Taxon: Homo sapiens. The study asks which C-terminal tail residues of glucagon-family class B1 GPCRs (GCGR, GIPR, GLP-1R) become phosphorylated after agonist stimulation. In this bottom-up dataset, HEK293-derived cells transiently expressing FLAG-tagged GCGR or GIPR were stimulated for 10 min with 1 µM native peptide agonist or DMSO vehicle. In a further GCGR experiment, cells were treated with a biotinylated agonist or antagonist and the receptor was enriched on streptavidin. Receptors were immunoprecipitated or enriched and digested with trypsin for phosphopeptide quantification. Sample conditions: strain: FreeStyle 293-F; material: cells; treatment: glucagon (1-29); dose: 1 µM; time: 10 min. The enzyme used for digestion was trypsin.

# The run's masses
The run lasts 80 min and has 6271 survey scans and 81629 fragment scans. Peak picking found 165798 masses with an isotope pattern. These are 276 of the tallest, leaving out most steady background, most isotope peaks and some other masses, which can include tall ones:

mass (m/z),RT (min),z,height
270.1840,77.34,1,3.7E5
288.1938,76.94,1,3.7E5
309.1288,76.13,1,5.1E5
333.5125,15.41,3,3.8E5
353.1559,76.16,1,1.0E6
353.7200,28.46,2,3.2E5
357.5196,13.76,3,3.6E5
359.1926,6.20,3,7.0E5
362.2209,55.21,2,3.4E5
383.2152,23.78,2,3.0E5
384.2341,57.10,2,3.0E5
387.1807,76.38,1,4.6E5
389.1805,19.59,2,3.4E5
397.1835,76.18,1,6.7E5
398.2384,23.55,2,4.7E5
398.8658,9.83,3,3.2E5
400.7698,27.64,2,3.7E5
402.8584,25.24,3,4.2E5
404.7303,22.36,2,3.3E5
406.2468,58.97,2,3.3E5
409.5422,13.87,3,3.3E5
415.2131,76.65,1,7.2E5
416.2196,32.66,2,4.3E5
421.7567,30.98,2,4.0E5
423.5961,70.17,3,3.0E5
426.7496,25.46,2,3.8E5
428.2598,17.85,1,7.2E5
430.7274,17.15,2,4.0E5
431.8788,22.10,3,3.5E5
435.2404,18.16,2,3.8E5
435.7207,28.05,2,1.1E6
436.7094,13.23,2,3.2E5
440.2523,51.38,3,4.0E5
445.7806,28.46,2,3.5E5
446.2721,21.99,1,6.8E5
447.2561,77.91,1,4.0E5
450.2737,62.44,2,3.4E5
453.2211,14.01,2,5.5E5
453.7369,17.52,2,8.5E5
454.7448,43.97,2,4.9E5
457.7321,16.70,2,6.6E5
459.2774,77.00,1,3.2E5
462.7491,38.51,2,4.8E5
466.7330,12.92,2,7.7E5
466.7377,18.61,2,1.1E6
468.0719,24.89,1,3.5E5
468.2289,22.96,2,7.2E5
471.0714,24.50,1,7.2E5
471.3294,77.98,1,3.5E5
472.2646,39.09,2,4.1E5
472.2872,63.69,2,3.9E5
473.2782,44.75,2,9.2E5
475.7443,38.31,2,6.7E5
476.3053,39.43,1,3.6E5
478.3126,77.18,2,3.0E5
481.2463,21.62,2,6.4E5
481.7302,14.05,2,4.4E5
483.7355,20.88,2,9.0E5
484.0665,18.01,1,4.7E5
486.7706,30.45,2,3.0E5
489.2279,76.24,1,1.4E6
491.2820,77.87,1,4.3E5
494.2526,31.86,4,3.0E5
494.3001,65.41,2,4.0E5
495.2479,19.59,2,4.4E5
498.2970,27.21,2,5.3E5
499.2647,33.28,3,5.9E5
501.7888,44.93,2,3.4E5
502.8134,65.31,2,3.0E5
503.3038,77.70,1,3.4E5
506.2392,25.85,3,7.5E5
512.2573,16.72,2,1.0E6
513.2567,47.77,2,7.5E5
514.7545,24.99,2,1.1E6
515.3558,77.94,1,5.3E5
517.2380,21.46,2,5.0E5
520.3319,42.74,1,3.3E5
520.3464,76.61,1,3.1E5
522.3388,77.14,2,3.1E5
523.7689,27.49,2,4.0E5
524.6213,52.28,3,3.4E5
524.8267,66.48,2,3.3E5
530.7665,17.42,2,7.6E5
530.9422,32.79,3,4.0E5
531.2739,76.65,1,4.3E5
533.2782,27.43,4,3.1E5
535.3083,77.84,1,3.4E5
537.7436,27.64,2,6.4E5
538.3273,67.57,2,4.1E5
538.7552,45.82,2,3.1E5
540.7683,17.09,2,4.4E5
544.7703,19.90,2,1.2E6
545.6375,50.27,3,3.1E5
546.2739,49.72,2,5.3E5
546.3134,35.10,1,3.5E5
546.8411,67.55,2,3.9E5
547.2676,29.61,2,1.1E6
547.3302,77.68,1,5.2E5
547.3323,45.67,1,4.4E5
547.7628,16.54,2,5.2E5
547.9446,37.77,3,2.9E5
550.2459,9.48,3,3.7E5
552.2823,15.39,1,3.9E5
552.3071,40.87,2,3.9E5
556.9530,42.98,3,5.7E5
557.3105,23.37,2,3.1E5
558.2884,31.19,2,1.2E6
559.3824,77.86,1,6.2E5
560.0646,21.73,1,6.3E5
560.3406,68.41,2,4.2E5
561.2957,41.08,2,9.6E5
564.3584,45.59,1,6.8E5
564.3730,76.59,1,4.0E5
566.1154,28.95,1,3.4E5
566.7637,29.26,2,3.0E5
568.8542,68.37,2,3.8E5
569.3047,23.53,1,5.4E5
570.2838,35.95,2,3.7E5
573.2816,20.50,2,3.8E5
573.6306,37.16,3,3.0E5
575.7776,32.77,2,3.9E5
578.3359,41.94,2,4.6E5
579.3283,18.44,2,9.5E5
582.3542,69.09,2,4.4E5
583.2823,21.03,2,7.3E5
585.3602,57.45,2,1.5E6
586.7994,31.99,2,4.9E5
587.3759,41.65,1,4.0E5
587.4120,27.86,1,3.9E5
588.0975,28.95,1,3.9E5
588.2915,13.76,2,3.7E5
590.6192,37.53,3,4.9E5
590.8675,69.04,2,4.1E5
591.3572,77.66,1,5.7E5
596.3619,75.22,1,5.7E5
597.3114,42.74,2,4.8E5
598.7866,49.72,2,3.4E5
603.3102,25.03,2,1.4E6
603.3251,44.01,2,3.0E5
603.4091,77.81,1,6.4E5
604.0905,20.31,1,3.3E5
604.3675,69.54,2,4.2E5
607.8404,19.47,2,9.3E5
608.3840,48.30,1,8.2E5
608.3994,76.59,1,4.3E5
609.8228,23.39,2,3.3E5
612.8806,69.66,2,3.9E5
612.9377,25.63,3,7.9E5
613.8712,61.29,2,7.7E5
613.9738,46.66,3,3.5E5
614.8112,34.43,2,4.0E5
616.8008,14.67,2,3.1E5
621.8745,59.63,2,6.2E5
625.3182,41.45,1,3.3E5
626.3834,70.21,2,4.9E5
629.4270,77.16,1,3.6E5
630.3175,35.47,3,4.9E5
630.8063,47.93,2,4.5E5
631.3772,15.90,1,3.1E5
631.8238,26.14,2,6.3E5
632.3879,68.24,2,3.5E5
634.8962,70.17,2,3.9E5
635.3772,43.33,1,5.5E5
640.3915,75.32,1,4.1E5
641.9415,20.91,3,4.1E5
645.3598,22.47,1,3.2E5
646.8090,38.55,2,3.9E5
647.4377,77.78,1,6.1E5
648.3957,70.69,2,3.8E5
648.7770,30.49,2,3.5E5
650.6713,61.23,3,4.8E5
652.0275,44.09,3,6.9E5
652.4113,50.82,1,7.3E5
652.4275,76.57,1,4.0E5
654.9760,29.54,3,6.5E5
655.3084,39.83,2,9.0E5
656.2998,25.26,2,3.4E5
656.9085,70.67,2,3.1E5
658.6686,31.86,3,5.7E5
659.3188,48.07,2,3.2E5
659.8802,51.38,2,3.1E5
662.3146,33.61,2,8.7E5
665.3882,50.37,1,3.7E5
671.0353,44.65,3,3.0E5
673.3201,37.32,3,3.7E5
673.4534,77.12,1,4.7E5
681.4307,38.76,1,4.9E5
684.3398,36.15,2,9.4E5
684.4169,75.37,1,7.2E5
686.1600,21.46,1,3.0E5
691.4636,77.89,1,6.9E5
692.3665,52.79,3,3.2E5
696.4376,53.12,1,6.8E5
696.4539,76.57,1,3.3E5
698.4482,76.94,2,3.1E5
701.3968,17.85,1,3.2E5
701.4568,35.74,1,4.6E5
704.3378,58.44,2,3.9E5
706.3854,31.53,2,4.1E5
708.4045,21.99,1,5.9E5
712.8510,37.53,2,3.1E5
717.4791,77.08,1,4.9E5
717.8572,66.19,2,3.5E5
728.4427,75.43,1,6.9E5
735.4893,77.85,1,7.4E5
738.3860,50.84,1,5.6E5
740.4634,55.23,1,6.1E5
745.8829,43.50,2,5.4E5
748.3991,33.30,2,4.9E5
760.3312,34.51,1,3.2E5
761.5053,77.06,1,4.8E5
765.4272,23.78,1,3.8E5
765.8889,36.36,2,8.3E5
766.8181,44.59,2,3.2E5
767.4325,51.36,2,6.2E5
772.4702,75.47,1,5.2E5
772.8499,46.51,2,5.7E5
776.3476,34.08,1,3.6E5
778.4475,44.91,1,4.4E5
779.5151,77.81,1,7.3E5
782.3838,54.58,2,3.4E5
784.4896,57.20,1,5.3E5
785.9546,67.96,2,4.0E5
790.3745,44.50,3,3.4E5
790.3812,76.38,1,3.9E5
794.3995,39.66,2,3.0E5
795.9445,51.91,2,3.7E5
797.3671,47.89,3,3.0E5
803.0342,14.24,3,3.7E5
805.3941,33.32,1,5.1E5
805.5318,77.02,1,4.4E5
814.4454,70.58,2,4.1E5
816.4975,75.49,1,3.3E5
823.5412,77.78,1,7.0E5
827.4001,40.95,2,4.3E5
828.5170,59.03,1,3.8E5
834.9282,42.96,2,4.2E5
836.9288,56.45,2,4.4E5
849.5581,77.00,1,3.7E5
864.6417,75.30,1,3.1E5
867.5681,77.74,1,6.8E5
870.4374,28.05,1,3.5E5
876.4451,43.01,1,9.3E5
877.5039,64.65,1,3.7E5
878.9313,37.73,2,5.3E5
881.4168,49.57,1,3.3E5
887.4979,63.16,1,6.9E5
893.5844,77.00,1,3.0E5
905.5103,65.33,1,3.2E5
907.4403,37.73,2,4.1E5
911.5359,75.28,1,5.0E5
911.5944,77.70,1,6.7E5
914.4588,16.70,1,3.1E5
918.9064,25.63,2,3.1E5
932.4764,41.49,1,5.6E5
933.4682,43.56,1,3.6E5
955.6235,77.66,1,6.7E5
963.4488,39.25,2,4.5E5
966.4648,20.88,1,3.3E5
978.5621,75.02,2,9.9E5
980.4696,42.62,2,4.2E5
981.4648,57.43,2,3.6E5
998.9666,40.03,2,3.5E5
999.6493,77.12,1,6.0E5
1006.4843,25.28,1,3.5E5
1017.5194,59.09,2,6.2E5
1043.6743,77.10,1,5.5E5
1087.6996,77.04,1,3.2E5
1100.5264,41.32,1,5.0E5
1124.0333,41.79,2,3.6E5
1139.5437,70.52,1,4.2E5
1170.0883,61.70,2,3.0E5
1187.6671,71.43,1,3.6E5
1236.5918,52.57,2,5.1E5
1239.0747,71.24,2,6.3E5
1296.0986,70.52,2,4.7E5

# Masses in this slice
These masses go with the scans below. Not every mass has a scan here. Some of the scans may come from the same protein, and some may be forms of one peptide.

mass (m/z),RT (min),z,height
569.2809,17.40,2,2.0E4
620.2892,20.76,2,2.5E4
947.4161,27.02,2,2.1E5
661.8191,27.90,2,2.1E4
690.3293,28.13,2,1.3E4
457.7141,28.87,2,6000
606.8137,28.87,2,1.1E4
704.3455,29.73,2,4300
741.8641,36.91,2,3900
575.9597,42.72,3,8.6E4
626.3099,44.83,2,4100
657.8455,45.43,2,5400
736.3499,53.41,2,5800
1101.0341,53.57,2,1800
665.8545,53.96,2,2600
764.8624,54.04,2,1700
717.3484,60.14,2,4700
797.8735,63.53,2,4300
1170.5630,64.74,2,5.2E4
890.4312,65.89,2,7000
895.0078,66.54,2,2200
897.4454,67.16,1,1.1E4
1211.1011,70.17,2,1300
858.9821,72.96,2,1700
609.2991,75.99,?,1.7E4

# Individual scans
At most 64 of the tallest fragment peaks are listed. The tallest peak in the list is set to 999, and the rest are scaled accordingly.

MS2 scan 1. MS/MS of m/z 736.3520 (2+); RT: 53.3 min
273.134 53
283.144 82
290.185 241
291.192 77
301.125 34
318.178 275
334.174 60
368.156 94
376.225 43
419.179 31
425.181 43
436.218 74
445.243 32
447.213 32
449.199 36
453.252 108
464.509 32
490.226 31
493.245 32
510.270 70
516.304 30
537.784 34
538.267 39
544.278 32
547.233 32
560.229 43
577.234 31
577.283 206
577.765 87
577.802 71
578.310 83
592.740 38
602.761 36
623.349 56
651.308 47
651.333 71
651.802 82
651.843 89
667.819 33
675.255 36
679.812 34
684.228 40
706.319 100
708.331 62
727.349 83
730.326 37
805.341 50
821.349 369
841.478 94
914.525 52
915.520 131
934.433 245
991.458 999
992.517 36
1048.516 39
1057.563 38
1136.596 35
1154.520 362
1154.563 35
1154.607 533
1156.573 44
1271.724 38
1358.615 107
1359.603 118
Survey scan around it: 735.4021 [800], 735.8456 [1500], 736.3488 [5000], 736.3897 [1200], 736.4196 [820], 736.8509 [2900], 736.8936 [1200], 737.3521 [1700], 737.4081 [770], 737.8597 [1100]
Interpretation: LGFYGLDESDLDK
Confidence in the match: 99%
Protein: 2-oxoglutarate dehydrogenase complex component E1 (OGDH, Q02218)
Fragment ions:
  290.185 a3
  318.178 b3
  334.174 internal-YGL
  425.181 internal-GFYG
  510.270 a5
  538.267 b5
  577.283 y5
  577.765 y10²⁺
  651.308 y11²⁺
  679.812 y12²⁺
  706.319 y6
  727.349 p-H2O²⁺
  821.349 y7
  934.433 y8
  991.458 y9
  1154.520 y10
  1358.615 y12

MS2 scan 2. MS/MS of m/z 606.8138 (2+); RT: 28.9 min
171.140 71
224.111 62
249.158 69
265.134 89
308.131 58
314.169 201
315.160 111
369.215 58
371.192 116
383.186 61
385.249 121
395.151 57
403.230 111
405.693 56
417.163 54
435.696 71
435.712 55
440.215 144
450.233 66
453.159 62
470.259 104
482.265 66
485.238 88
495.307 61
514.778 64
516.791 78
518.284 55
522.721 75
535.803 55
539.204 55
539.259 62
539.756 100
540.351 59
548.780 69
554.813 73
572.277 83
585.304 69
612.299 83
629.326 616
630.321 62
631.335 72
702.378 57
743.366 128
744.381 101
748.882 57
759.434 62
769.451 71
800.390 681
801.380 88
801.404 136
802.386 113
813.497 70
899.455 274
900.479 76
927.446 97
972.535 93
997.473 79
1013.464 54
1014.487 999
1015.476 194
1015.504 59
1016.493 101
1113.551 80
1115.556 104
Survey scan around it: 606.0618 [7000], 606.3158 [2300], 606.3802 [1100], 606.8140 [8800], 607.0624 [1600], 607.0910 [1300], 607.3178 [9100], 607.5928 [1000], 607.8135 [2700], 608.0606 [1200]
Interpretation: VVDVGNPEEVR
Confidence in the match: 99%
Protein: Gem-associated protein 4 (GEMIN4, P57678)
Fragment ions:
  314.169 b3
  371.192 internal-VDVG
  403.230 y3
  450.233 y8²⁺
  470.259 b5
  612.299 y5-NH3
  629.326 y5
  743.366 y6
  800.390 y7
  899.455 y8
  1014.487 y9
  1113.551 y10

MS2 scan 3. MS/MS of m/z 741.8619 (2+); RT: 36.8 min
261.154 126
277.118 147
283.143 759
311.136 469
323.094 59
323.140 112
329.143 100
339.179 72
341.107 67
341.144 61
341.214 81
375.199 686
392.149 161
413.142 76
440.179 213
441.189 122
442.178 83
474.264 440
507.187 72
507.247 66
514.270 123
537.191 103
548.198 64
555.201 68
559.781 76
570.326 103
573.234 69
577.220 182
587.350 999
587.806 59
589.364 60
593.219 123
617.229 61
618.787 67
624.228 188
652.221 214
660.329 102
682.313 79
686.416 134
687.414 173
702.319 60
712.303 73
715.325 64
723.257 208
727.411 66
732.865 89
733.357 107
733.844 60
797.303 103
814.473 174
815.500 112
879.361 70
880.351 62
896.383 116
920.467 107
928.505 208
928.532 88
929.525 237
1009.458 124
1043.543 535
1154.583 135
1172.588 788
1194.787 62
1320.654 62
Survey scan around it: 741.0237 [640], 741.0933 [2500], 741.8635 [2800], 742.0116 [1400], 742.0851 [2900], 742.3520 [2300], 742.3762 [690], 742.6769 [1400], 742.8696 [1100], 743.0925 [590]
Interpretation: YFEDNAGVIVNNK
Confidence in the match: 99%
Protein: Large ribosomal subunit protein uL14 (RPL23, P62829)
Fragment ions:
  261.154 y2
  277.118 internal-FE
  283.143 a2
  311.136 b2
  341.214 internal-AGVI
  375.199 y3
  440.179 b3
  474.264 y4
  537.191 b4-H2O
  555.201 b4
  570.326 y5-NH3
  587.350 y5
  652.221 b5-NH3
  660.329 y12²⁺
  686.416 y6
  723.257 b6-NH3
  732.865 p-H2O²⁺
  733.357 p-NH3²⁺
  797.303 b7
  814.473 y8
  896.383 b8
  928.505 y9
  1009.458 b9
  1043.543 y10
  1154.583 y11-H2O
  1172.588 y11

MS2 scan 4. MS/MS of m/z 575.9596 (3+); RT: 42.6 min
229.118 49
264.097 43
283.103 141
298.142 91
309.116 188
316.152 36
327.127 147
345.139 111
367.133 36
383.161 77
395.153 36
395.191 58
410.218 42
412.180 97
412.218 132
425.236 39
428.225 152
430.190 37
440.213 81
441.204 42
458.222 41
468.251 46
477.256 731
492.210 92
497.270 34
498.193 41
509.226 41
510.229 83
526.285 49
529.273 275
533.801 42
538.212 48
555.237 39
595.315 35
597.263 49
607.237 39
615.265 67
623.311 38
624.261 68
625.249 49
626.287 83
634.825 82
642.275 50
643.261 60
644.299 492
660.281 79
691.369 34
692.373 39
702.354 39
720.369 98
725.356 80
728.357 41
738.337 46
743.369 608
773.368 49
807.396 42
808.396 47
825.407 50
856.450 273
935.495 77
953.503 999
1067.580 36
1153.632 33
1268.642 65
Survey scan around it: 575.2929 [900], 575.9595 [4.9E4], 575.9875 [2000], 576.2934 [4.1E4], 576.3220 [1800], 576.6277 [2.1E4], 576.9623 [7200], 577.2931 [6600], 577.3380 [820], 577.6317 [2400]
Interpretation: ETNLDSLPLVDTH[+57.0215]SK
Confidence in the match: 70%
Protein: Vimentin (VIM, P08670), if the peptide is right
Fragment ions:
  229.118 internal-LD
  298.142 internal-LDS-H2O
  316.152 internal-LDS
  327.127 b3-H2O
  345.139 b3
  410.218 y3-H2O
  425.236 internal-PLVD
  428.225 y3
  430.190 internal-NLDS
  440.213 b4-H2O
  458.222 b4
  468.251 y8-H2O²⁺
  477.256 y8²⁺
  498.193 internal-DTH[+57.0215]S
  510.229 internal-VDTH[+57.0215]
  526.285 internal-PLVDT
  529.273 y4
  533.801 y9²⁺
  555.237 b5-H2O
  626.287 y5-H2O
  634.825 y11²⁺
  642.275 b6-H2O
  643.261 b6-NH3
  644.299 y5
  660.281 b6
  691.369 y12²⁺
  720.369 internal-PLVDTH[+57.0215]
  725.356 y6-H2O
  743.369 y6
  773.368 b7
  856.450 y7
  935.495 y8-H2O
  953.503 y8
  1153.632 y10
  1268.642 y11

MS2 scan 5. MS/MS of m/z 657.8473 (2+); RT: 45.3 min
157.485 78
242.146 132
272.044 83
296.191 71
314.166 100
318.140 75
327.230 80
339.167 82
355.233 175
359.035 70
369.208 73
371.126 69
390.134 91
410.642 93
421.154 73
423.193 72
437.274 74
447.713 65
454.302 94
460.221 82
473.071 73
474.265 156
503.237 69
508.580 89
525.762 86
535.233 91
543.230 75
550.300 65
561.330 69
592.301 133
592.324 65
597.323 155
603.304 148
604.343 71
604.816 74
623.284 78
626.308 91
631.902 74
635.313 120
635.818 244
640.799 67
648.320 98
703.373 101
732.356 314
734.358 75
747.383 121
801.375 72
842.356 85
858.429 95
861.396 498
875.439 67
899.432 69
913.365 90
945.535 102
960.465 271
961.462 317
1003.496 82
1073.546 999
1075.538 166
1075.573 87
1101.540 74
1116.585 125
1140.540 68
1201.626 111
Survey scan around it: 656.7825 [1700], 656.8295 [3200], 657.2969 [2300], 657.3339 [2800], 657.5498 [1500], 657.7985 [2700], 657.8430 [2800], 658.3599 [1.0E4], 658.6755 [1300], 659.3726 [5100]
Interpretation: IQLVEEELDRA
Confidence in the match: 99%
Protein: Tropomyosin alpha-4 chain (TPM4, P67936) (or a close relative)
Fragment ions:
  242.146 b2
  355.233 b3
  437.274 b4-NH3
  454.302 b4
  474.265 y4
  592.301 y10-H2O²⁺
  603.304 y5
  604.816 b10-NH3²⁺
  732.356 y6
  861.396 y7
  960.465 y8
  961.462 y8 iso1
  1073.546 y9
  1201.626 y10

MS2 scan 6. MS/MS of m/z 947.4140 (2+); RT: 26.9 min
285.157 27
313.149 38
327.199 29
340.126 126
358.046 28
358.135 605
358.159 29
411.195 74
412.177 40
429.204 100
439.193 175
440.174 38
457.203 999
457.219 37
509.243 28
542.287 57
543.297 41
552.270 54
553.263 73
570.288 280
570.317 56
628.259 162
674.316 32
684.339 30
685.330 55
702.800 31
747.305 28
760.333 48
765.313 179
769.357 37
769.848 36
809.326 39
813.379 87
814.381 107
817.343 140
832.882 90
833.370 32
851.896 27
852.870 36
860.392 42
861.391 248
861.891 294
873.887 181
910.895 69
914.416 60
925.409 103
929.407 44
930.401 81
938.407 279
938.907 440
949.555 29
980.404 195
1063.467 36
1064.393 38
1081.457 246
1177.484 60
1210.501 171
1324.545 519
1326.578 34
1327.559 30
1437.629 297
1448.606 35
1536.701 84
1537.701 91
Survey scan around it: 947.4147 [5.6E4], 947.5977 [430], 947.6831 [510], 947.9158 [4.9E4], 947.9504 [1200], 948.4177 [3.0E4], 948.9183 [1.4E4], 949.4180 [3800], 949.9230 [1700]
Interpretation: [+57.0215]-DGQVINETSQHHDDLE
Confidence in the match: 80%
Next best: D[+57.0215]GQVINETSQHHDDLE - 10%
Too few site-determining ions to place the modification firmly.
Protein: Vimentin (VIM, P08670)
Fragment ions, taking the likeliest candidate:
  285.157 internal-GQV
  340.126 b3-H2O
  358.135 b3
  358.159 y3-H2O
  439.193 b4-H2O
  440.174 b4-NH3
  457.203 b4
  552.270 b5-H2O
  553.263 b5-NH3
  570.288 b5
  628.259 y5
  684.339 b6
  747.305 y6-H2O
  760.333 y13-NH3²⁺
  765.313 y6
  813.379 b7
  817.343 b14²⁺
  832.882 y14²⁺
  852.870 y15-NH3²⁺
  861.391 y15²⁺
  861.891 y15²⁺ iso1
  873.887 b15²⁺
  914.416 b8
  938.407 p-H2O²⁺
  938.907 p-NH3²⁺
  980.404 y8
  1081.457 y9
  1210.501 y10
  1324.545 y11
  1437.629 y12
  1536.701 y13
  1537.701 y13 iso1

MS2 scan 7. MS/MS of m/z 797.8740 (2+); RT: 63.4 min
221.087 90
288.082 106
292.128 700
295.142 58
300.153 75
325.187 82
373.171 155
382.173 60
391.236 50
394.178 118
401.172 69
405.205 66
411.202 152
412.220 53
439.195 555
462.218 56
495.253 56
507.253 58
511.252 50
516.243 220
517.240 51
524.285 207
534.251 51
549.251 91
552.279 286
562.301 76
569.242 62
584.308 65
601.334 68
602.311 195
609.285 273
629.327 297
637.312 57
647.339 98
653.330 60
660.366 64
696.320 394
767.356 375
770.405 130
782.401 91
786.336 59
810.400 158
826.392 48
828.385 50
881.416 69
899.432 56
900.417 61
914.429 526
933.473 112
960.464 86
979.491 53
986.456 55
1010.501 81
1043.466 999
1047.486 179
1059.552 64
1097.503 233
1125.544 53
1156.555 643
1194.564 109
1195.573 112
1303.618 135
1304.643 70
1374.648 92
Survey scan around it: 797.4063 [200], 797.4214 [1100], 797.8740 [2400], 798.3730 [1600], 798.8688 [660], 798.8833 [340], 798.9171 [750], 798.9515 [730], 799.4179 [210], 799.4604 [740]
Interpretation: GYAFIEFASFEDAK
Confidence in the match: 99%
Protein: Nucleolin (NCL, P19338)
Fragment ions:
  292.128 b3
  382.173 internal-YAF
  411.202 a4
  439.195 b4
  462.218 y4
  524.285 a5
  552.279 b5
  609.285 y5
  696.320 y6
  767.356 y7
  828.385 b7
  881.416 b8-H2O
  899.432 b8
  914.429 y8
  986.456 b9
  1043.466 y9
  1156.555 y10
  1303.618 y11
  1374.648 y12

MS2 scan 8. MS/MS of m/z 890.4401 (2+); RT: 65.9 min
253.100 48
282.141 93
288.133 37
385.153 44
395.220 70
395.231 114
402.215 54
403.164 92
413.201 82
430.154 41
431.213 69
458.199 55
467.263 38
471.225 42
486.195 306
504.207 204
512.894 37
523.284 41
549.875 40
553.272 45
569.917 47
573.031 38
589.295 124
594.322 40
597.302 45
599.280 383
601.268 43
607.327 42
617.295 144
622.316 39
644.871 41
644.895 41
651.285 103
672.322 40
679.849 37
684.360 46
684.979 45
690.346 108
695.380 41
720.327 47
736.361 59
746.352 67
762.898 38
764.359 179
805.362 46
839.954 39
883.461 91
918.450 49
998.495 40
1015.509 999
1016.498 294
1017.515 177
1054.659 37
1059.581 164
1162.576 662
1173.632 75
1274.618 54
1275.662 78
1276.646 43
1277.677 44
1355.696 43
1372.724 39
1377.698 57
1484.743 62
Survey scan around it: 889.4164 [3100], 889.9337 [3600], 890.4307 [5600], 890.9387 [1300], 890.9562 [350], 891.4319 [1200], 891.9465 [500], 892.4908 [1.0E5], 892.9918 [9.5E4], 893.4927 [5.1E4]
Interpretation: unidentified

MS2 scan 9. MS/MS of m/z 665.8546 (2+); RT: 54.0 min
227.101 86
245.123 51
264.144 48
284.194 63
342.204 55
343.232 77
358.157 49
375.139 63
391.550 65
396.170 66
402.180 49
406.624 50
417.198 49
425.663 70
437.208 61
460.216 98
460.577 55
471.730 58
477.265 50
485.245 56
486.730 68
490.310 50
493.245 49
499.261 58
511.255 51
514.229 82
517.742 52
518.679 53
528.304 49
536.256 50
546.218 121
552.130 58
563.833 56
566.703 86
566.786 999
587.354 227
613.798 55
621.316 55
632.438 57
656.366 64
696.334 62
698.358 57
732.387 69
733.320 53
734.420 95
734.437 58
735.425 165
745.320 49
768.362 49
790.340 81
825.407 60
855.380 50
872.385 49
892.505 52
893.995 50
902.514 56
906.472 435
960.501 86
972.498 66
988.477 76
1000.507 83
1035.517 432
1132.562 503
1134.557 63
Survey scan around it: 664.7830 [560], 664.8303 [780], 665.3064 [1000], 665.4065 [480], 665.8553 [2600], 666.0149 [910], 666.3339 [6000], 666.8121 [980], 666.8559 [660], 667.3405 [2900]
Interpretation: VVPEGDFPFPVK
Confidence in the match: 99%
Protein: Fanconi anemia group D2 protein (FANCD2, Q9BXW9)
Fragment ions:
  227.101 internal-PE
  343.232 y3
  546.218 internal-PEGDF
  566.786 y10²⁺
  587.354 y5
  734.420 y6
  906.472 y8
  988.477 b9
  1035.517 y9
  1132.562 y10

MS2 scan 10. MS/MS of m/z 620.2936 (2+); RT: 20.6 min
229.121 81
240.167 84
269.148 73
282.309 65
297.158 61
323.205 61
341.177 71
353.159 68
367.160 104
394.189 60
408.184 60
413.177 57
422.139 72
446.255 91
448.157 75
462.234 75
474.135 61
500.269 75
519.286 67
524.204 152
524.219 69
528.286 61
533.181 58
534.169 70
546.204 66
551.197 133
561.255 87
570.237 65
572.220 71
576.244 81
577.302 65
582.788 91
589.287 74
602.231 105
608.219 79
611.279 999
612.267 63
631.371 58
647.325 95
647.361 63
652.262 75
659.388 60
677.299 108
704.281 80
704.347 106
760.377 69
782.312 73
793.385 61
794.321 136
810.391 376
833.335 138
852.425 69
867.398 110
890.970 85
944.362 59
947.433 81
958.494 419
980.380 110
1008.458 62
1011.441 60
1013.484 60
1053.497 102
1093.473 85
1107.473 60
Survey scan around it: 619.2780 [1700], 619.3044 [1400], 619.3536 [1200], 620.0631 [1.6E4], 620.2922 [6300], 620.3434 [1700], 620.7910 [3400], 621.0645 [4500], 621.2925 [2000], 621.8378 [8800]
Interpretation: [+57.0215]-EDKYEEEIK
Confidence in the match: 20%
Next best: E[+57.0215]DKYEEEIK - 20%; ED[+57.0215]KYEEEIK - 5%
Too few site-determining ions to place the modification firmly.
Protein: Tropomyosin alpha-4 chain (TPM4, P67936) (or a close relative), if the peptide is right
Fragment ions, taking the likeliest candidate:
  500.269 y4-H2O
  551.197 internal-YEEE
  611.279 p-H2O²⁺
  647.325 y5
  704.281 b5-H2O
  810.391 y6
  833.335 b6-H2O
  980.380 b7
  1053.497 y8
  1093.473 b8

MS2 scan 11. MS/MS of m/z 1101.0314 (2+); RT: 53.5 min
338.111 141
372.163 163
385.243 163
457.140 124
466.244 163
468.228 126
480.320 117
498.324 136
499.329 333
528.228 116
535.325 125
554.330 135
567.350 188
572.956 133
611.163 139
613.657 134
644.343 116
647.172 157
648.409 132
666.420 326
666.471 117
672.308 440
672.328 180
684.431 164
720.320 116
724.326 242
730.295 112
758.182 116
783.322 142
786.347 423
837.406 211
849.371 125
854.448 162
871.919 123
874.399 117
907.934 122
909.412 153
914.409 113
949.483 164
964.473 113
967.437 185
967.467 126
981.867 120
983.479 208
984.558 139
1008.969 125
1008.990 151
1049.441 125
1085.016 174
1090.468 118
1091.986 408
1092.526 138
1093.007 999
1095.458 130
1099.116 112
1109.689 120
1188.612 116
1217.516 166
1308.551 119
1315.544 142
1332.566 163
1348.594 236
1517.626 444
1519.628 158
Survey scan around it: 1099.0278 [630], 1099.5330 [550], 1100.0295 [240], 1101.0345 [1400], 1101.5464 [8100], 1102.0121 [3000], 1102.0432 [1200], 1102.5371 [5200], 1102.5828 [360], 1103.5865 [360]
Interpretation: LATVISVWNSDTQNPYHQQ
Confidence in the match: 90%
Protein: Gem-associated protein 4 (GEMIN4, P57678)
Fragment ions:
  385.243 b4
  480.320 b5-H2O
  498.324 b5
  567.350 b6-H2O
  666.420 b7-H2O
  672.308 y5
  684.431 b7
  786.347 y6
  914.409 y7
  984.558 b9
  1008.969 y17²⁺
  1092.526 p-NH3²⁺
  1217.516 y10
  1517.626 y12

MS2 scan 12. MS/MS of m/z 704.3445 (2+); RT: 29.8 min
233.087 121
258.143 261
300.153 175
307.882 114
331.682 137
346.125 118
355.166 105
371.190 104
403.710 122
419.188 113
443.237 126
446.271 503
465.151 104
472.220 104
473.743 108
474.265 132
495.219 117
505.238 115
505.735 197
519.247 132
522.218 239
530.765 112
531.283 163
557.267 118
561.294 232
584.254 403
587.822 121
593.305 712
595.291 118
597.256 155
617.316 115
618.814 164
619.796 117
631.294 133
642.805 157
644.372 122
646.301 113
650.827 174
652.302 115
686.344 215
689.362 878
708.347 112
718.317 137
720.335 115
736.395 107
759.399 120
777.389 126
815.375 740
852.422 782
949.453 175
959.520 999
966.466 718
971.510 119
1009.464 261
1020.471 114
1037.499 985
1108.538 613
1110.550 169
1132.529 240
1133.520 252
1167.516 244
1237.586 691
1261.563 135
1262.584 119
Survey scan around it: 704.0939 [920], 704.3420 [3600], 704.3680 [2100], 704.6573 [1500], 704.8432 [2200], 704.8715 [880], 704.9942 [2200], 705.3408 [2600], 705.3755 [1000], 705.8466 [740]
Interpretation: AVEAANYQDTIGR
Confidence in the match: 99%
Protein: Vimentin (VIM, P08670)
Fragment ions:
  300.153 b3
  371.190 b4
  446.271 y4
  519.247 y9²⁺
  561.294 y5
  689.362 y6
  852.422 y7
  949.453 y8-NH3
  966.466 y8
  1020.471 y9-NH3
  1037.499 y9
  1108.538 y10
  1237.586 y11

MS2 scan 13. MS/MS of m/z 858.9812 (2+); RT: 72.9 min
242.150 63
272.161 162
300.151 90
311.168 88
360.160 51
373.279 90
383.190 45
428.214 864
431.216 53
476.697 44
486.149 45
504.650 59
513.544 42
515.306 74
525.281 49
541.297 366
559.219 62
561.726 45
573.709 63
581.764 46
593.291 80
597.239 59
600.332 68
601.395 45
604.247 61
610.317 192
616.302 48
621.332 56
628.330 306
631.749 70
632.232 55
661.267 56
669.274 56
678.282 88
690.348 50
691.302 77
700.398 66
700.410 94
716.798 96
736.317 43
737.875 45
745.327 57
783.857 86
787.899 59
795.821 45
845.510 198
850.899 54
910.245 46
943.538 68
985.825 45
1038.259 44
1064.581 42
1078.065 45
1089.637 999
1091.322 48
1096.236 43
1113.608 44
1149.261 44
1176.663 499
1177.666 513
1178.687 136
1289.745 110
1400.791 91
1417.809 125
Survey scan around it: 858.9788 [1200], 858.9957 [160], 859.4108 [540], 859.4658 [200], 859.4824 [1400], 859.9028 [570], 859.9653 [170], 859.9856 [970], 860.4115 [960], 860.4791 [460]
Interpretation: [+57.0215]-IEQLSPFPFDLLLK
Confidence in the match: 70%
Protein: 2-oxoglutarate dehydrogenase complex component E1 (OGDH, Q02218), if the peptide is right
Fragment ions:
  242.150 internal-QL
  272.161 a2
  300.151 b2
  373.279 y3
  428.214 b3
  541.297 b4
  600.332 a5
  601.395 y5
  610.317 b5-H2O
  628.330 b5
  700.398 y12-H2O²⁺
  845.510 y7
  1089.637 y9
  1176.663 y10
  1177.666 y10 iso1
  1289.745 y11
  1400.791 y12-NH3
  1417.809 y12

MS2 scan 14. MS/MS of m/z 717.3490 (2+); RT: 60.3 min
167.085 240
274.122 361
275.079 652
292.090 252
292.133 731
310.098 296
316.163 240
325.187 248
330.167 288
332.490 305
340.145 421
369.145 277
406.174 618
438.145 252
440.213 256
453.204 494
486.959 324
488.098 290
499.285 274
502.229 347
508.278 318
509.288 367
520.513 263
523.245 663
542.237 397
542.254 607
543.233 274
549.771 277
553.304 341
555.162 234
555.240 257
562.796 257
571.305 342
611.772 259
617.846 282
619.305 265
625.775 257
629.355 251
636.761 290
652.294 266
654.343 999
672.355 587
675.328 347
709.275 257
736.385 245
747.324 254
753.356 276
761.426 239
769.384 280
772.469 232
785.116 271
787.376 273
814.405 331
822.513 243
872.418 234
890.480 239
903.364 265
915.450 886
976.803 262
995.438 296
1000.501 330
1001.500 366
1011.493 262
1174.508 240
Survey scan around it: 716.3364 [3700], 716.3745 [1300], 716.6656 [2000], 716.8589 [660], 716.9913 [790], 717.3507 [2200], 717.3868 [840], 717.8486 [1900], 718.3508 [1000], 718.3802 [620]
Interpretation: TLDQTLNELNC[+57.0215]I
Confidence in the match: 80%
Protein: Tropomyosin alpha-4 chain (TPM4, P67936), if the peptide is right
Fragment ions:
  274.122 y2-H2O
  292.133 y2
  330.167 b3
  406.174 y3
  440.213 b4-H2O
  502.229 y4-NH3
  542.254 b5-NH3
  654.343 b6-H2O
  672.355 b6
  769.384 b7-NH3
  915.450 b8
  1011.493 b9-NH3

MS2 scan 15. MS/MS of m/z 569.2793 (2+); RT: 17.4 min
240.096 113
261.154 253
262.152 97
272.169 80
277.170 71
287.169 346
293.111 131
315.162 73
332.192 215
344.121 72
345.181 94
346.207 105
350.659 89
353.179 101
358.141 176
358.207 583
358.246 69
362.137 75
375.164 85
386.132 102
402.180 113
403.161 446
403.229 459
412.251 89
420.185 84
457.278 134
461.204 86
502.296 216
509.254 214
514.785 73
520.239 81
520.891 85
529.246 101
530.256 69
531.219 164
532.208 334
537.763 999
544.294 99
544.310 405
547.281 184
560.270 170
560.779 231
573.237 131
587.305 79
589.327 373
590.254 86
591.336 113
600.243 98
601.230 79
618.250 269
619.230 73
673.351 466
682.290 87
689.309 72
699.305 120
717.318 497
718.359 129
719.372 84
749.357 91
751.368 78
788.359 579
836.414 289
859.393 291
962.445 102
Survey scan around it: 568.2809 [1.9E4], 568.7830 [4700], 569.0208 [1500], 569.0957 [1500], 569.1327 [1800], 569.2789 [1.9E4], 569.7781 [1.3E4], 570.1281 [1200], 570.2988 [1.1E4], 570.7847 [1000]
Interpretation: QQYESVAAKN
Confidence in the match: 99%
Protein: Vimentin (VIM, P08670)
Fragment ions:
  240.096 b2-NH3
  261.154 y2
  293.111 internal-YE
  315.162 y3-NH3
  332.192 y3
  403.161 b3-NH3
  403.229 y4
  420.185 b3
  502.296 y5
  531.219 b4-H2O
  560.270 p-H2O²⁺
  589.327 y6
  618.250 b5-H2O
  619.230 b5-NH3
  717.318 b6-H2O
  788.359 b7-H2O
  859.393 b8-H2O

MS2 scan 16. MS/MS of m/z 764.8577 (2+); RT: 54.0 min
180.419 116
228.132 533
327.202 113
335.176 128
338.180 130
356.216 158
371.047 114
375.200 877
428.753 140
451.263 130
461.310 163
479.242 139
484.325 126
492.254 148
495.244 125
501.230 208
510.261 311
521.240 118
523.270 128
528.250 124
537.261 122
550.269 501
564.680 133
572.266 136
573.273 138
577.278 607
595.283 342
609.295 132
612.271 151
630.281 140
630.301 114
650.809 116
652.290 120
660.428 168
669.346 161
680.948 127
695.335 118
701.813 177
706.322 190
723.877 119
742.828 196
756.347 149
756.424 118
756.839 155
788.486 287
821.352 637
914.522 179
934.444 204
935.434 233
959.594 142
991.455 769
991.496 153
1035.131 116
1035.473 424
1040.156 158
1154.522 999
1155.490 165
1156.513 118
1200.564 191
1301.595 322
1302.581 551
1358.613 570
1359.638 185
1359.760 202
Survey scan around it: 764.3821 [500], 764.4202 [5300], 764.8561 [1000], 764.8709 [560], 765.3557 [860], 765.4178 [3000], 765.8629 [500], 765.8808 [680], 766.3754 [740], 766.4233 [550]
Compared with scan 1, this peptide measures about 57.01 Da heavier. The peaks in common include scan 1's y5, y6, y7, y8, y9 and y12. Shifted by that mass: scan 1's b5 to 595.283.
Interpretation: [+57.0215]-LGFYGLDESDLDK
Confidence in the match: 85%
Protein: 2-oxoglutarate dehydrogenase complex component E1 (OGDH, Q02218)
Fragment ions:
  228.132 b2
  375.200 b3
  577.278 y5
  595.283 b5
  706.322 y6
  756.347 p-NH3²⁺
  821.352 y7
  934.444 y8
  991.455 y9
  1154.522 b10
  1301.595 y11
  1358.613 y12

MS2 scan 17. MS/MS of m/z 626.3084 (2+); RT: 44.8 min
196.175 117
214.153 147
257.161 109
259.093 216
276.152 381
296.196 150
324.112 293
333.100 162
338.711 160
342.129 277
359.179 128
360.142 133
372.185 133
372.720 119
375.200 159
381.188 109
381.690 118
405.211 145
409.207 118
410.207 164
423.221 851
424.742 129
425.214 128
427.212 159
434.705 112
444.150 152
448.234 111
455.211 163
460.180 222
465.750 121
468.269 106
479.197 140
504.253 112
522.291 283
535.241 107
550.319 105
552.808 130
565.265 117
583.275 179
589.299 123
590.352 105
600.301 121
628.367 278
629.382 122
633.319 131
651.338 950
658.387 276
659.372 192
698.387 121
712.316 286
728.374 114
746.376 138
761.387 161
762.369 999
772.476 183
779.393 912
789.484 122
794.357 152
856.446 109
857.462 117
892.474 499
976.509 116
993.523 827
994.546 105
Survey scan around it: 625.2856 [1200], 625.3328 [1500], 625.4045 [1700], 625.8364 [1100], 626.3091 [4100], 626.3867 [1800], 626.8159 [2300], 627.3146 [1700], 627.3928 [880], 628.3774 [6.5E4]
Interpretation: EETLQEVFEK
Confidence in the match: 99%
Protein: Nucleolin (NCL, P19338)
Fragment ions:
  259.093 b2
  276.152 y2
  342.129 b3-H2O
  360.142 b3
  381.188 y6-H2O²⁺
  381.690 y6-NH3²⁺
  405.211 y3-H2O
  423.221 y3
  455.211 b4-H2O
  522.291 y4
  583.275 b5-H2O
  633.319 y5-H2O
  651.338 y5
  712.316 b6-H2O
  761.387 y6-H2O
  762.369 y6-NH3
  779.393 y6
  892.474 y7
  976.509 y8-NH3
  993.523 y8

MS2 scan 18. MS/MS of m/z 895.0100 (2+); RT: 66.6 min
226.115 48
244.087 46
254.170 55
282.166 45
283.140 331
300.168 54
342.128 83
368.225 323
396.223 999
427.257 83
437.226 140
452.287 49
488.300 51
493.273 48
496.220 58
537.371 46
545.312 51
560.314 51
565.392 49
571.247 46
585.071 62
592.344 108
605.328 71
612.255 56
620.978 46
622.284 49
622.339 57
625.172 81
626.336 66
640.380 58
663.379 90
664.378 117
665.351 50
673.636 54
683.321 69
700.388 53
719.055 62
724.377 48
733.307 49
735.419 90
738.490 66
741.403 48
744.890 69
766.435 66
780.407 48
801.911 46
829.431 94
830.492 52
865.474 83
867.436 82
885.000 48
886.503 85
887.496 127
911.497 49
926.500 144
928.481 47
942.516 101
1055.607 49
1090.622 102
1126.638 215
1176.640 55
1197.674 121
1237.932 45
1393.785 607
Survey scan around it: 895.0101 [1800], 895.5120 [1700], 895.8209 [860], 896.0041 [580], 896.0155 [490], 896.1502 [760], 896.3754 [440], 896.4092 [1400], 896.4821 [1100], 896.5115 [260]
Interpretation: PQGIPVAALLEPDEVLK
Confidence in the match: 99%
Protein: Gem-associated protein 4 (GEMIN4, P57678)
Fragment ions:
  226.115 b2
  283.140 b3
  342.128 internal-EPD
  396.223 b4
  427.257 internal-ALLE
  452.287 internal-PVAAL
  488.300 y4
  493.273 b5
  592.344 b6
  663.379 b7
  700.388 y6
  829.431 y7
  830.492 b9-NH3
  886.503 p-NH3²⁺
  942.516 y8
  1055.607 y9
  1126.638 y10
  1197.674 y11
  1393.785 y13

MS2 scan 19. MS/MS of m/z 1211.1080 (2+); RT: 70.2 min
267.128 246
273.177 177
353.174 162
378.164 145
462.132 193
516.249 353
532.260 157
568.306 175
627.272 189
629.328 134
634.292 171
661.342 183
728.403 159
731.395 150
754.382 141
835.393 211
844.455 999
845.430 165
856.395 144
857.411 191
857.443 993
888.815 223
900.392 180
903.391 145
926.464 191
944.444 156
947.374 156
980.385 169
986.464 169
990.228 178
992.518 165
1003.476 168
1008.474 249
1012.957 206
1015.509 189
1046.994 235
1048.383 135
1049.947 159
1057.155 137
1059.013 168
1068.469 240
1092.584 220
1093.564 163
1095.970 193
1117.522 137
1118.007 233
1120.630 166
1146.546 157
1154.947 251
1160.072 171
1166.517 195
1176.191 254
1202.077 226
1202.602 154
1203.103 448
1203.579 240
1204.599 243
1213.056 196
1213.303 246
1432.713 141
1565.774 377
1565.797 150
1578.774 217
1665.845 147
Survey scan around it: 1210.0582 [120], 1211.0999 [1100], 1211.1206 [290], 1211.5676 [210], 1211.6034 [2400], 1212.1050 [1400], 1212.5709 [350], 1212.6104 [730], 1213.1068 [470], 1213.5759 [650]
Interpretation: ELLC[+57.0215]EIVSANAETFSPDVWIK
Confidence in the match: 40%
Protein: Gem-associated protein 4 (GEMIN4, P57678), if the peptide is right
Fragment ions:
  378.164 internal-ETF
  516.249 b4
  844.455 y7
  857.443 b7
  926.464 b8-H2O
  1015.509 b9

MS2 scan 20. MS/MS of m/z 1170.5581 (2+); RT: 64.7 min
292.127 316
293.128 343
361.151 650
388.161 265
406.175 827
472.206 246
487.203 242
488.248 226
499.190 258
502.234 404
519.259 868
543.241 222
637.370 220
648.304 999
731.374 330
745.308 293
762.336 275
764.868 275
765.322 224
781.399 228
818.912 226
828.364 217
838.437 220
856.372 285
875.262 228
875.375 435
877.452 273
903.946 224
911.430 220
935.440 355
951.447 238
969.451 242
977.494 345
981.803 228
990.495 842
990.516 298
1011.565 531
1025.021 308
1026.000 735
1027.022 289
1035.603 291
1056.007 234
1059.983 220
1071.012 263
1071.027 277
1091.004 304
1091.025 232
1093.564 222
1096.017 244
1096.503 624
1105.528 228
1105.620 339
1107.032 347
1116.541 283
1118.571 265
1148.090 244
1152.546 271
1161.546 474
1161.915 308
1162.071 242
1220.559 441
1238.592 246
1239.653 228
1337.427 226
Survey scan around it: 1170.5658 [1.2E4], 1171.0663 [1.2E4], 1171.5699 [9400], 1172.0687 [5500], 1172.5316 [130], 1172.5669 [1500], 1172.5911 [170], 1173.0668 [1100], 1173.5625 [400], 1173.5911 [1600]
Interpretation: EENVGLHQTLDQTLNELNC[+57.0215]I
Confidence in the match: 90%
Protein: Tropomyosin alpha-4 chain (TPM4, P67936)
Fragment ions:
  292.127 y2
  388.161 y3-H2O
  406.175 y3
  472.206 b4
  502.234 y4-NH3
  519.259 y4
  648.304 y5
  745.308 y6-NH3
  762.336 y6
  911.430 b16²⁺
  1096.017 b19-H2O²⁺
  1096.503 b19-NH3²⁺
  1161.546 p-H2O²⁺

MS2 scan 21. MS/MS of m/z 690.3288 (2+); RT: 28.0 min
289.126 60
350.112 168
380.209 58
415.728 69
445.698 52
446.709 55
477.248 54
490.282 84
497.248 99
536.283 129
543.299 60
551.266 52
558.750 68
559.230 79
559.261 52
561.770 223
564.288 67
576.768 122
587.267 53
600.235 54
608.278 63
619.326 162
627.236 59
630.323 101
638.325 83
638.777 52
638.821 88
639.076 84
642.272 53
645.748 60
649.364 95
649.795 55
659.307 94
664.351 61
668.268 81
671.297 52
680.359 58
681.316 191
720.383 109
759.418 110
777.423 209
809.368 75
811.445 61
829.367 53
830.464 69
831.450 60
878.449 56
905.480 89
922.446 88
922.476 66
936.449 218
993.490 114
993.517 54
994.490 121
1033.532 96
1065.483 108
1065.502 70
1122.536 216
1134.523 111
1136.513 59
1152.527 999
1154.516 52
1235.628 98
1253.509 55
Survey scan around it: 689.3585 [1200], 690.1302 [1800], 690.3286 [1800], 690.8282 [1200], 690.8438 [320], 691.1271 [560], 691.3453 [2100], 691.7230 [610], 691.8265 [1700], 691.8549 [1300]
Interpretation: [+57.0215]-GLSEDTTEETLK
Confidence in the match: 75%
Protein: Nucleolin (NCL, P19338), if the peptide is right
Fragment ions:
  490.282 y4
  559.230 b5
  576.768 y10²⁺
  619.326 y5
  642.272 b6-H2O
  681.316 p-H2O²⁺
  720.383 y6
  936.449 y8
  1065.502 y9
  1134.523 y10-H2O
  1152.527 y10

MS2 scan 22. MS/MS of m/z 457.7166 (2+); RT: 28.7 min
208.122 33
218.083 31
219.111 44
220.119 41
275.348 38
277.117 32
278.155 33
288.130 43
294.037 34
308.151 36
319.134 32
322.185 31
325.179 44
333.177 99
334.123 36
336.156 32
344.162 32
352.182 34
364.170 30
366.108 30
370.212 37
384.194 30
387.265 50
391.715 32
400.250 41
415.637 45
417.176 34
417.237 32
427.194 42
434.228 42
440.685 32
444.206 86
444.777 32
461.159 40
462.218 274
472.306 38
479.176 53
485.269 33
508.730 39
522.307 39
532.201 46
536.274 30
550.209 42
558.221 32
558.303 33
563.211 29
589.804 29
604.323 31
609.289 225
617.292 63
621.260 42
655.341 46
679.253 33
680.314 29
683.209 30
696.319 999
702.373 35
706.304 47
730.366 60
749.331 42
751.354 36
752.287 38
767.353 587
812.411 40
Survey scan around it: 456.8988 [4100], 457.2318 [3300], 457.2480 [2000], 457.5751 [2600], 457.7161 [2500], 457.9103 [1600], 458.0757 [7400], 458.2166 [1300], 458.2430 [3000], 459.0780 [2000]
Relative to scan 7, this peptide measures about 680.31 Da lighter. Recurring here: that scan's y4, y5, y6 and y7. Moved by the same mass: scan 7's b8 to 219.111 (b2 here).
Interpretation: FASFEDAK
Confidence in the match: 99%
Protein: Nucleolin (NCL, P19338)
Fragment ions:
  219.111 b2
  277.117 internal-FE
  278.155 a3
  288.130 b3-H2O
  333.177 y3
  444.206 y4-H2O
  462.218 y4
  479.176 internal-SFED
  609.289 y5
  696.319 y6
  767.353 y7

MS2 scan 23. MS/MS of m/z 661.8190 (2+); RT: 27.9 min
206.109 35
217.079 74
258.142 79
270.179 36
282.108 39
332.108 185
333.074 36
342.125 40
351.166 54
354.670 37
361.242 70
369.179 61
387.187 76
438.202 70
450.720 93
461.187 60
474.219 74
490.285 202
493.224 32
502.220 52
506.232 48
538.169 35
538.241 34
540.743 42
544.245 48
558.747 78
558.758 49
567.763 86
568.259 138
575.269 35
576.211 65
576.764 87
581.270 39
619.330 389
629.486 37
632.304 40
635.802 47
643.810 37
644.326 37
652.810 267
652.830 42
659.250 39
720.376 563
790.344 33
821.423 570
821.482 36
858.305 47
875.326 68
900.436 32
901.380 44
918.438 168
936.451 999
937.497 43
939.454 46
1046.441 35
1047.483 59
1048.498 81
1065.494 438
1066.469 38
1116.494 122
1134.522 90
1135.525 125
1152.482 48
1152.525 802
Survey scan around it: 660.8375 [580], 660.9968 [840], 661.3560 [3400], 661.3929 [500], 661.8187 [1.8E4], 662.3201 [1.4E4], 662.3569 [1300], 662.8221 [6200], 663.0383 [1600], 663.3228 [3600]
Interpretation: GLSEDTTEETLK
Confidence in the match: 99%
Protein: Nucleolin (NCL, P19338)
Fragment ions:
  258.142 b3
  332.108 internal-SED
  361.242 y3
  369.179 b4-H2O
  387.187 b4
  461.187 internal-TTEE
  490.285 y4
  567.763 y10-H2O²⁺
  568.259 y10-NH3²⁺
  576.764 y10²⁺
  619.330 y5
  652.810 p-H2O²⁺
  720.376 y6
  821.423 y7
  918.438 y8-H2O
  936.451 y8
  1047.483 y9-H2O
  1065.494 y9
  1134.522 y10-H2O
  1135.525 y10-H2O iso1
  1152.525 y10

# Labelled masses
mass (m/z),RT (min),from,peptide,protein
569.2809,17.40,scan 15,QQYESVAAKN,VIM
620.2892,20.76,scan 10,[+57.0215]-EDKYEEEIK (only a guess),"TPM4 (or a close relative), if the peptide is right"
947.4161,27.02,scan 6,[+57.0215]-DGQVINETSQHHDDLE (site uncertain),VIM
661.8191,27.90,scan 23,GLSEDTTEETLK,NCL
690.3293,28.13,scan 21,[+57.0215]-GLSEDTTEETLK (uncertain),"NCL, if the peptide is right"
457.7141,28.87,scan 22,FASFEDAK,NCL
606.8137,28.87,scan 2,VVDVGNPEEVR,GEMIN4
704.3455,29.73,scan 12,AVEAANYQDTIGR,VIM
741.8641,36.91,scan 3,YFEDNAGVIVNNK,RPL23
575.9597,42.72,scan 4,ETNLDSLPLVDTH[+57.0215]SK (uncertain),"VIM, if the peptide is right"
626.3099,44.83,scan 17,EETLQEVFEK,NCL
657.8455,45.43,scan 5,IQLVEEELDRA,TPM4 (or a close relative)
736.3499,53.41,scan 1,LGFYGLDESDLDK,OGDH
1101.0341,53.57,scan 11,LATVISVWNSDTQNPYHQQ,GEMIN4
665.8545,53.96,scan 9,VVPEGDFPFPVK,FANCD2
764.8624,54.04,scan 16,[+57.0215]-LGFYGLDESDLDK,OGDH
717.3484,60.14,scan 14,TLDQTLNELNC[+57.0215]I (uncertain),"TPM4, if the peptide is right"
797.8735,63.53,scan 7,GYAFIEFASFEDAK,NCL
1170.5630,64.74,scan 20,EENVGLHQTLDQTLNELNC[+57.0215]I,TPM4
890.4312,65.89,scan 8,not assigned,-
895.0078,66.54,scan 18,PQGIPVAALLEPDEVLK,GEMIN4
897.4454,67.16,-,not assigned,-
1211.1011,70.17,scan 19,ELLC[+57.0215]EIVSANAETFSPDVWIK (only a guess),"GEMIN4, if the peptide is right"
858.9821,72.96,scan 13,[+57.0215]-IEQLSPFPFDLLLK (uncertain),"OGDH, if the peptide is right"
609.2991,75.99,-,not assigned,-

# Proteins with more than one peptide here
- Scans 2, 11 and 18: 3 peptides of Gem-associated protein 4 (GEMIN4, P57678). These scans cover residues 269-287, 637-653 and 837-847 of its 1058 residues. Scan 19 may belong here too.
- Scans 5 and 20: 2 peptides of Tropomyosin alpha-4 chain (TPM4, P67936). These scans cover residues 56-66 and 229-248 of its 248 residues. 1 of the peptides could also come from a close relative. Scans 10 and 14 may belong here too.
- Scans 6, 12 and 15: 3 peptides of Vimentin (VIM, P08670). These scans cover residues 274-283, 352-364 and 451-466 of its 466 residues. Scan 4 may belong here too.
- Scans 7, 17, 22 and 23: 4 peptides of Nucleolin (NCL, P19338). These scans cover residues 499-508, 524-537 and 578-589 of its 710 residues. Scan 21 may belong here too.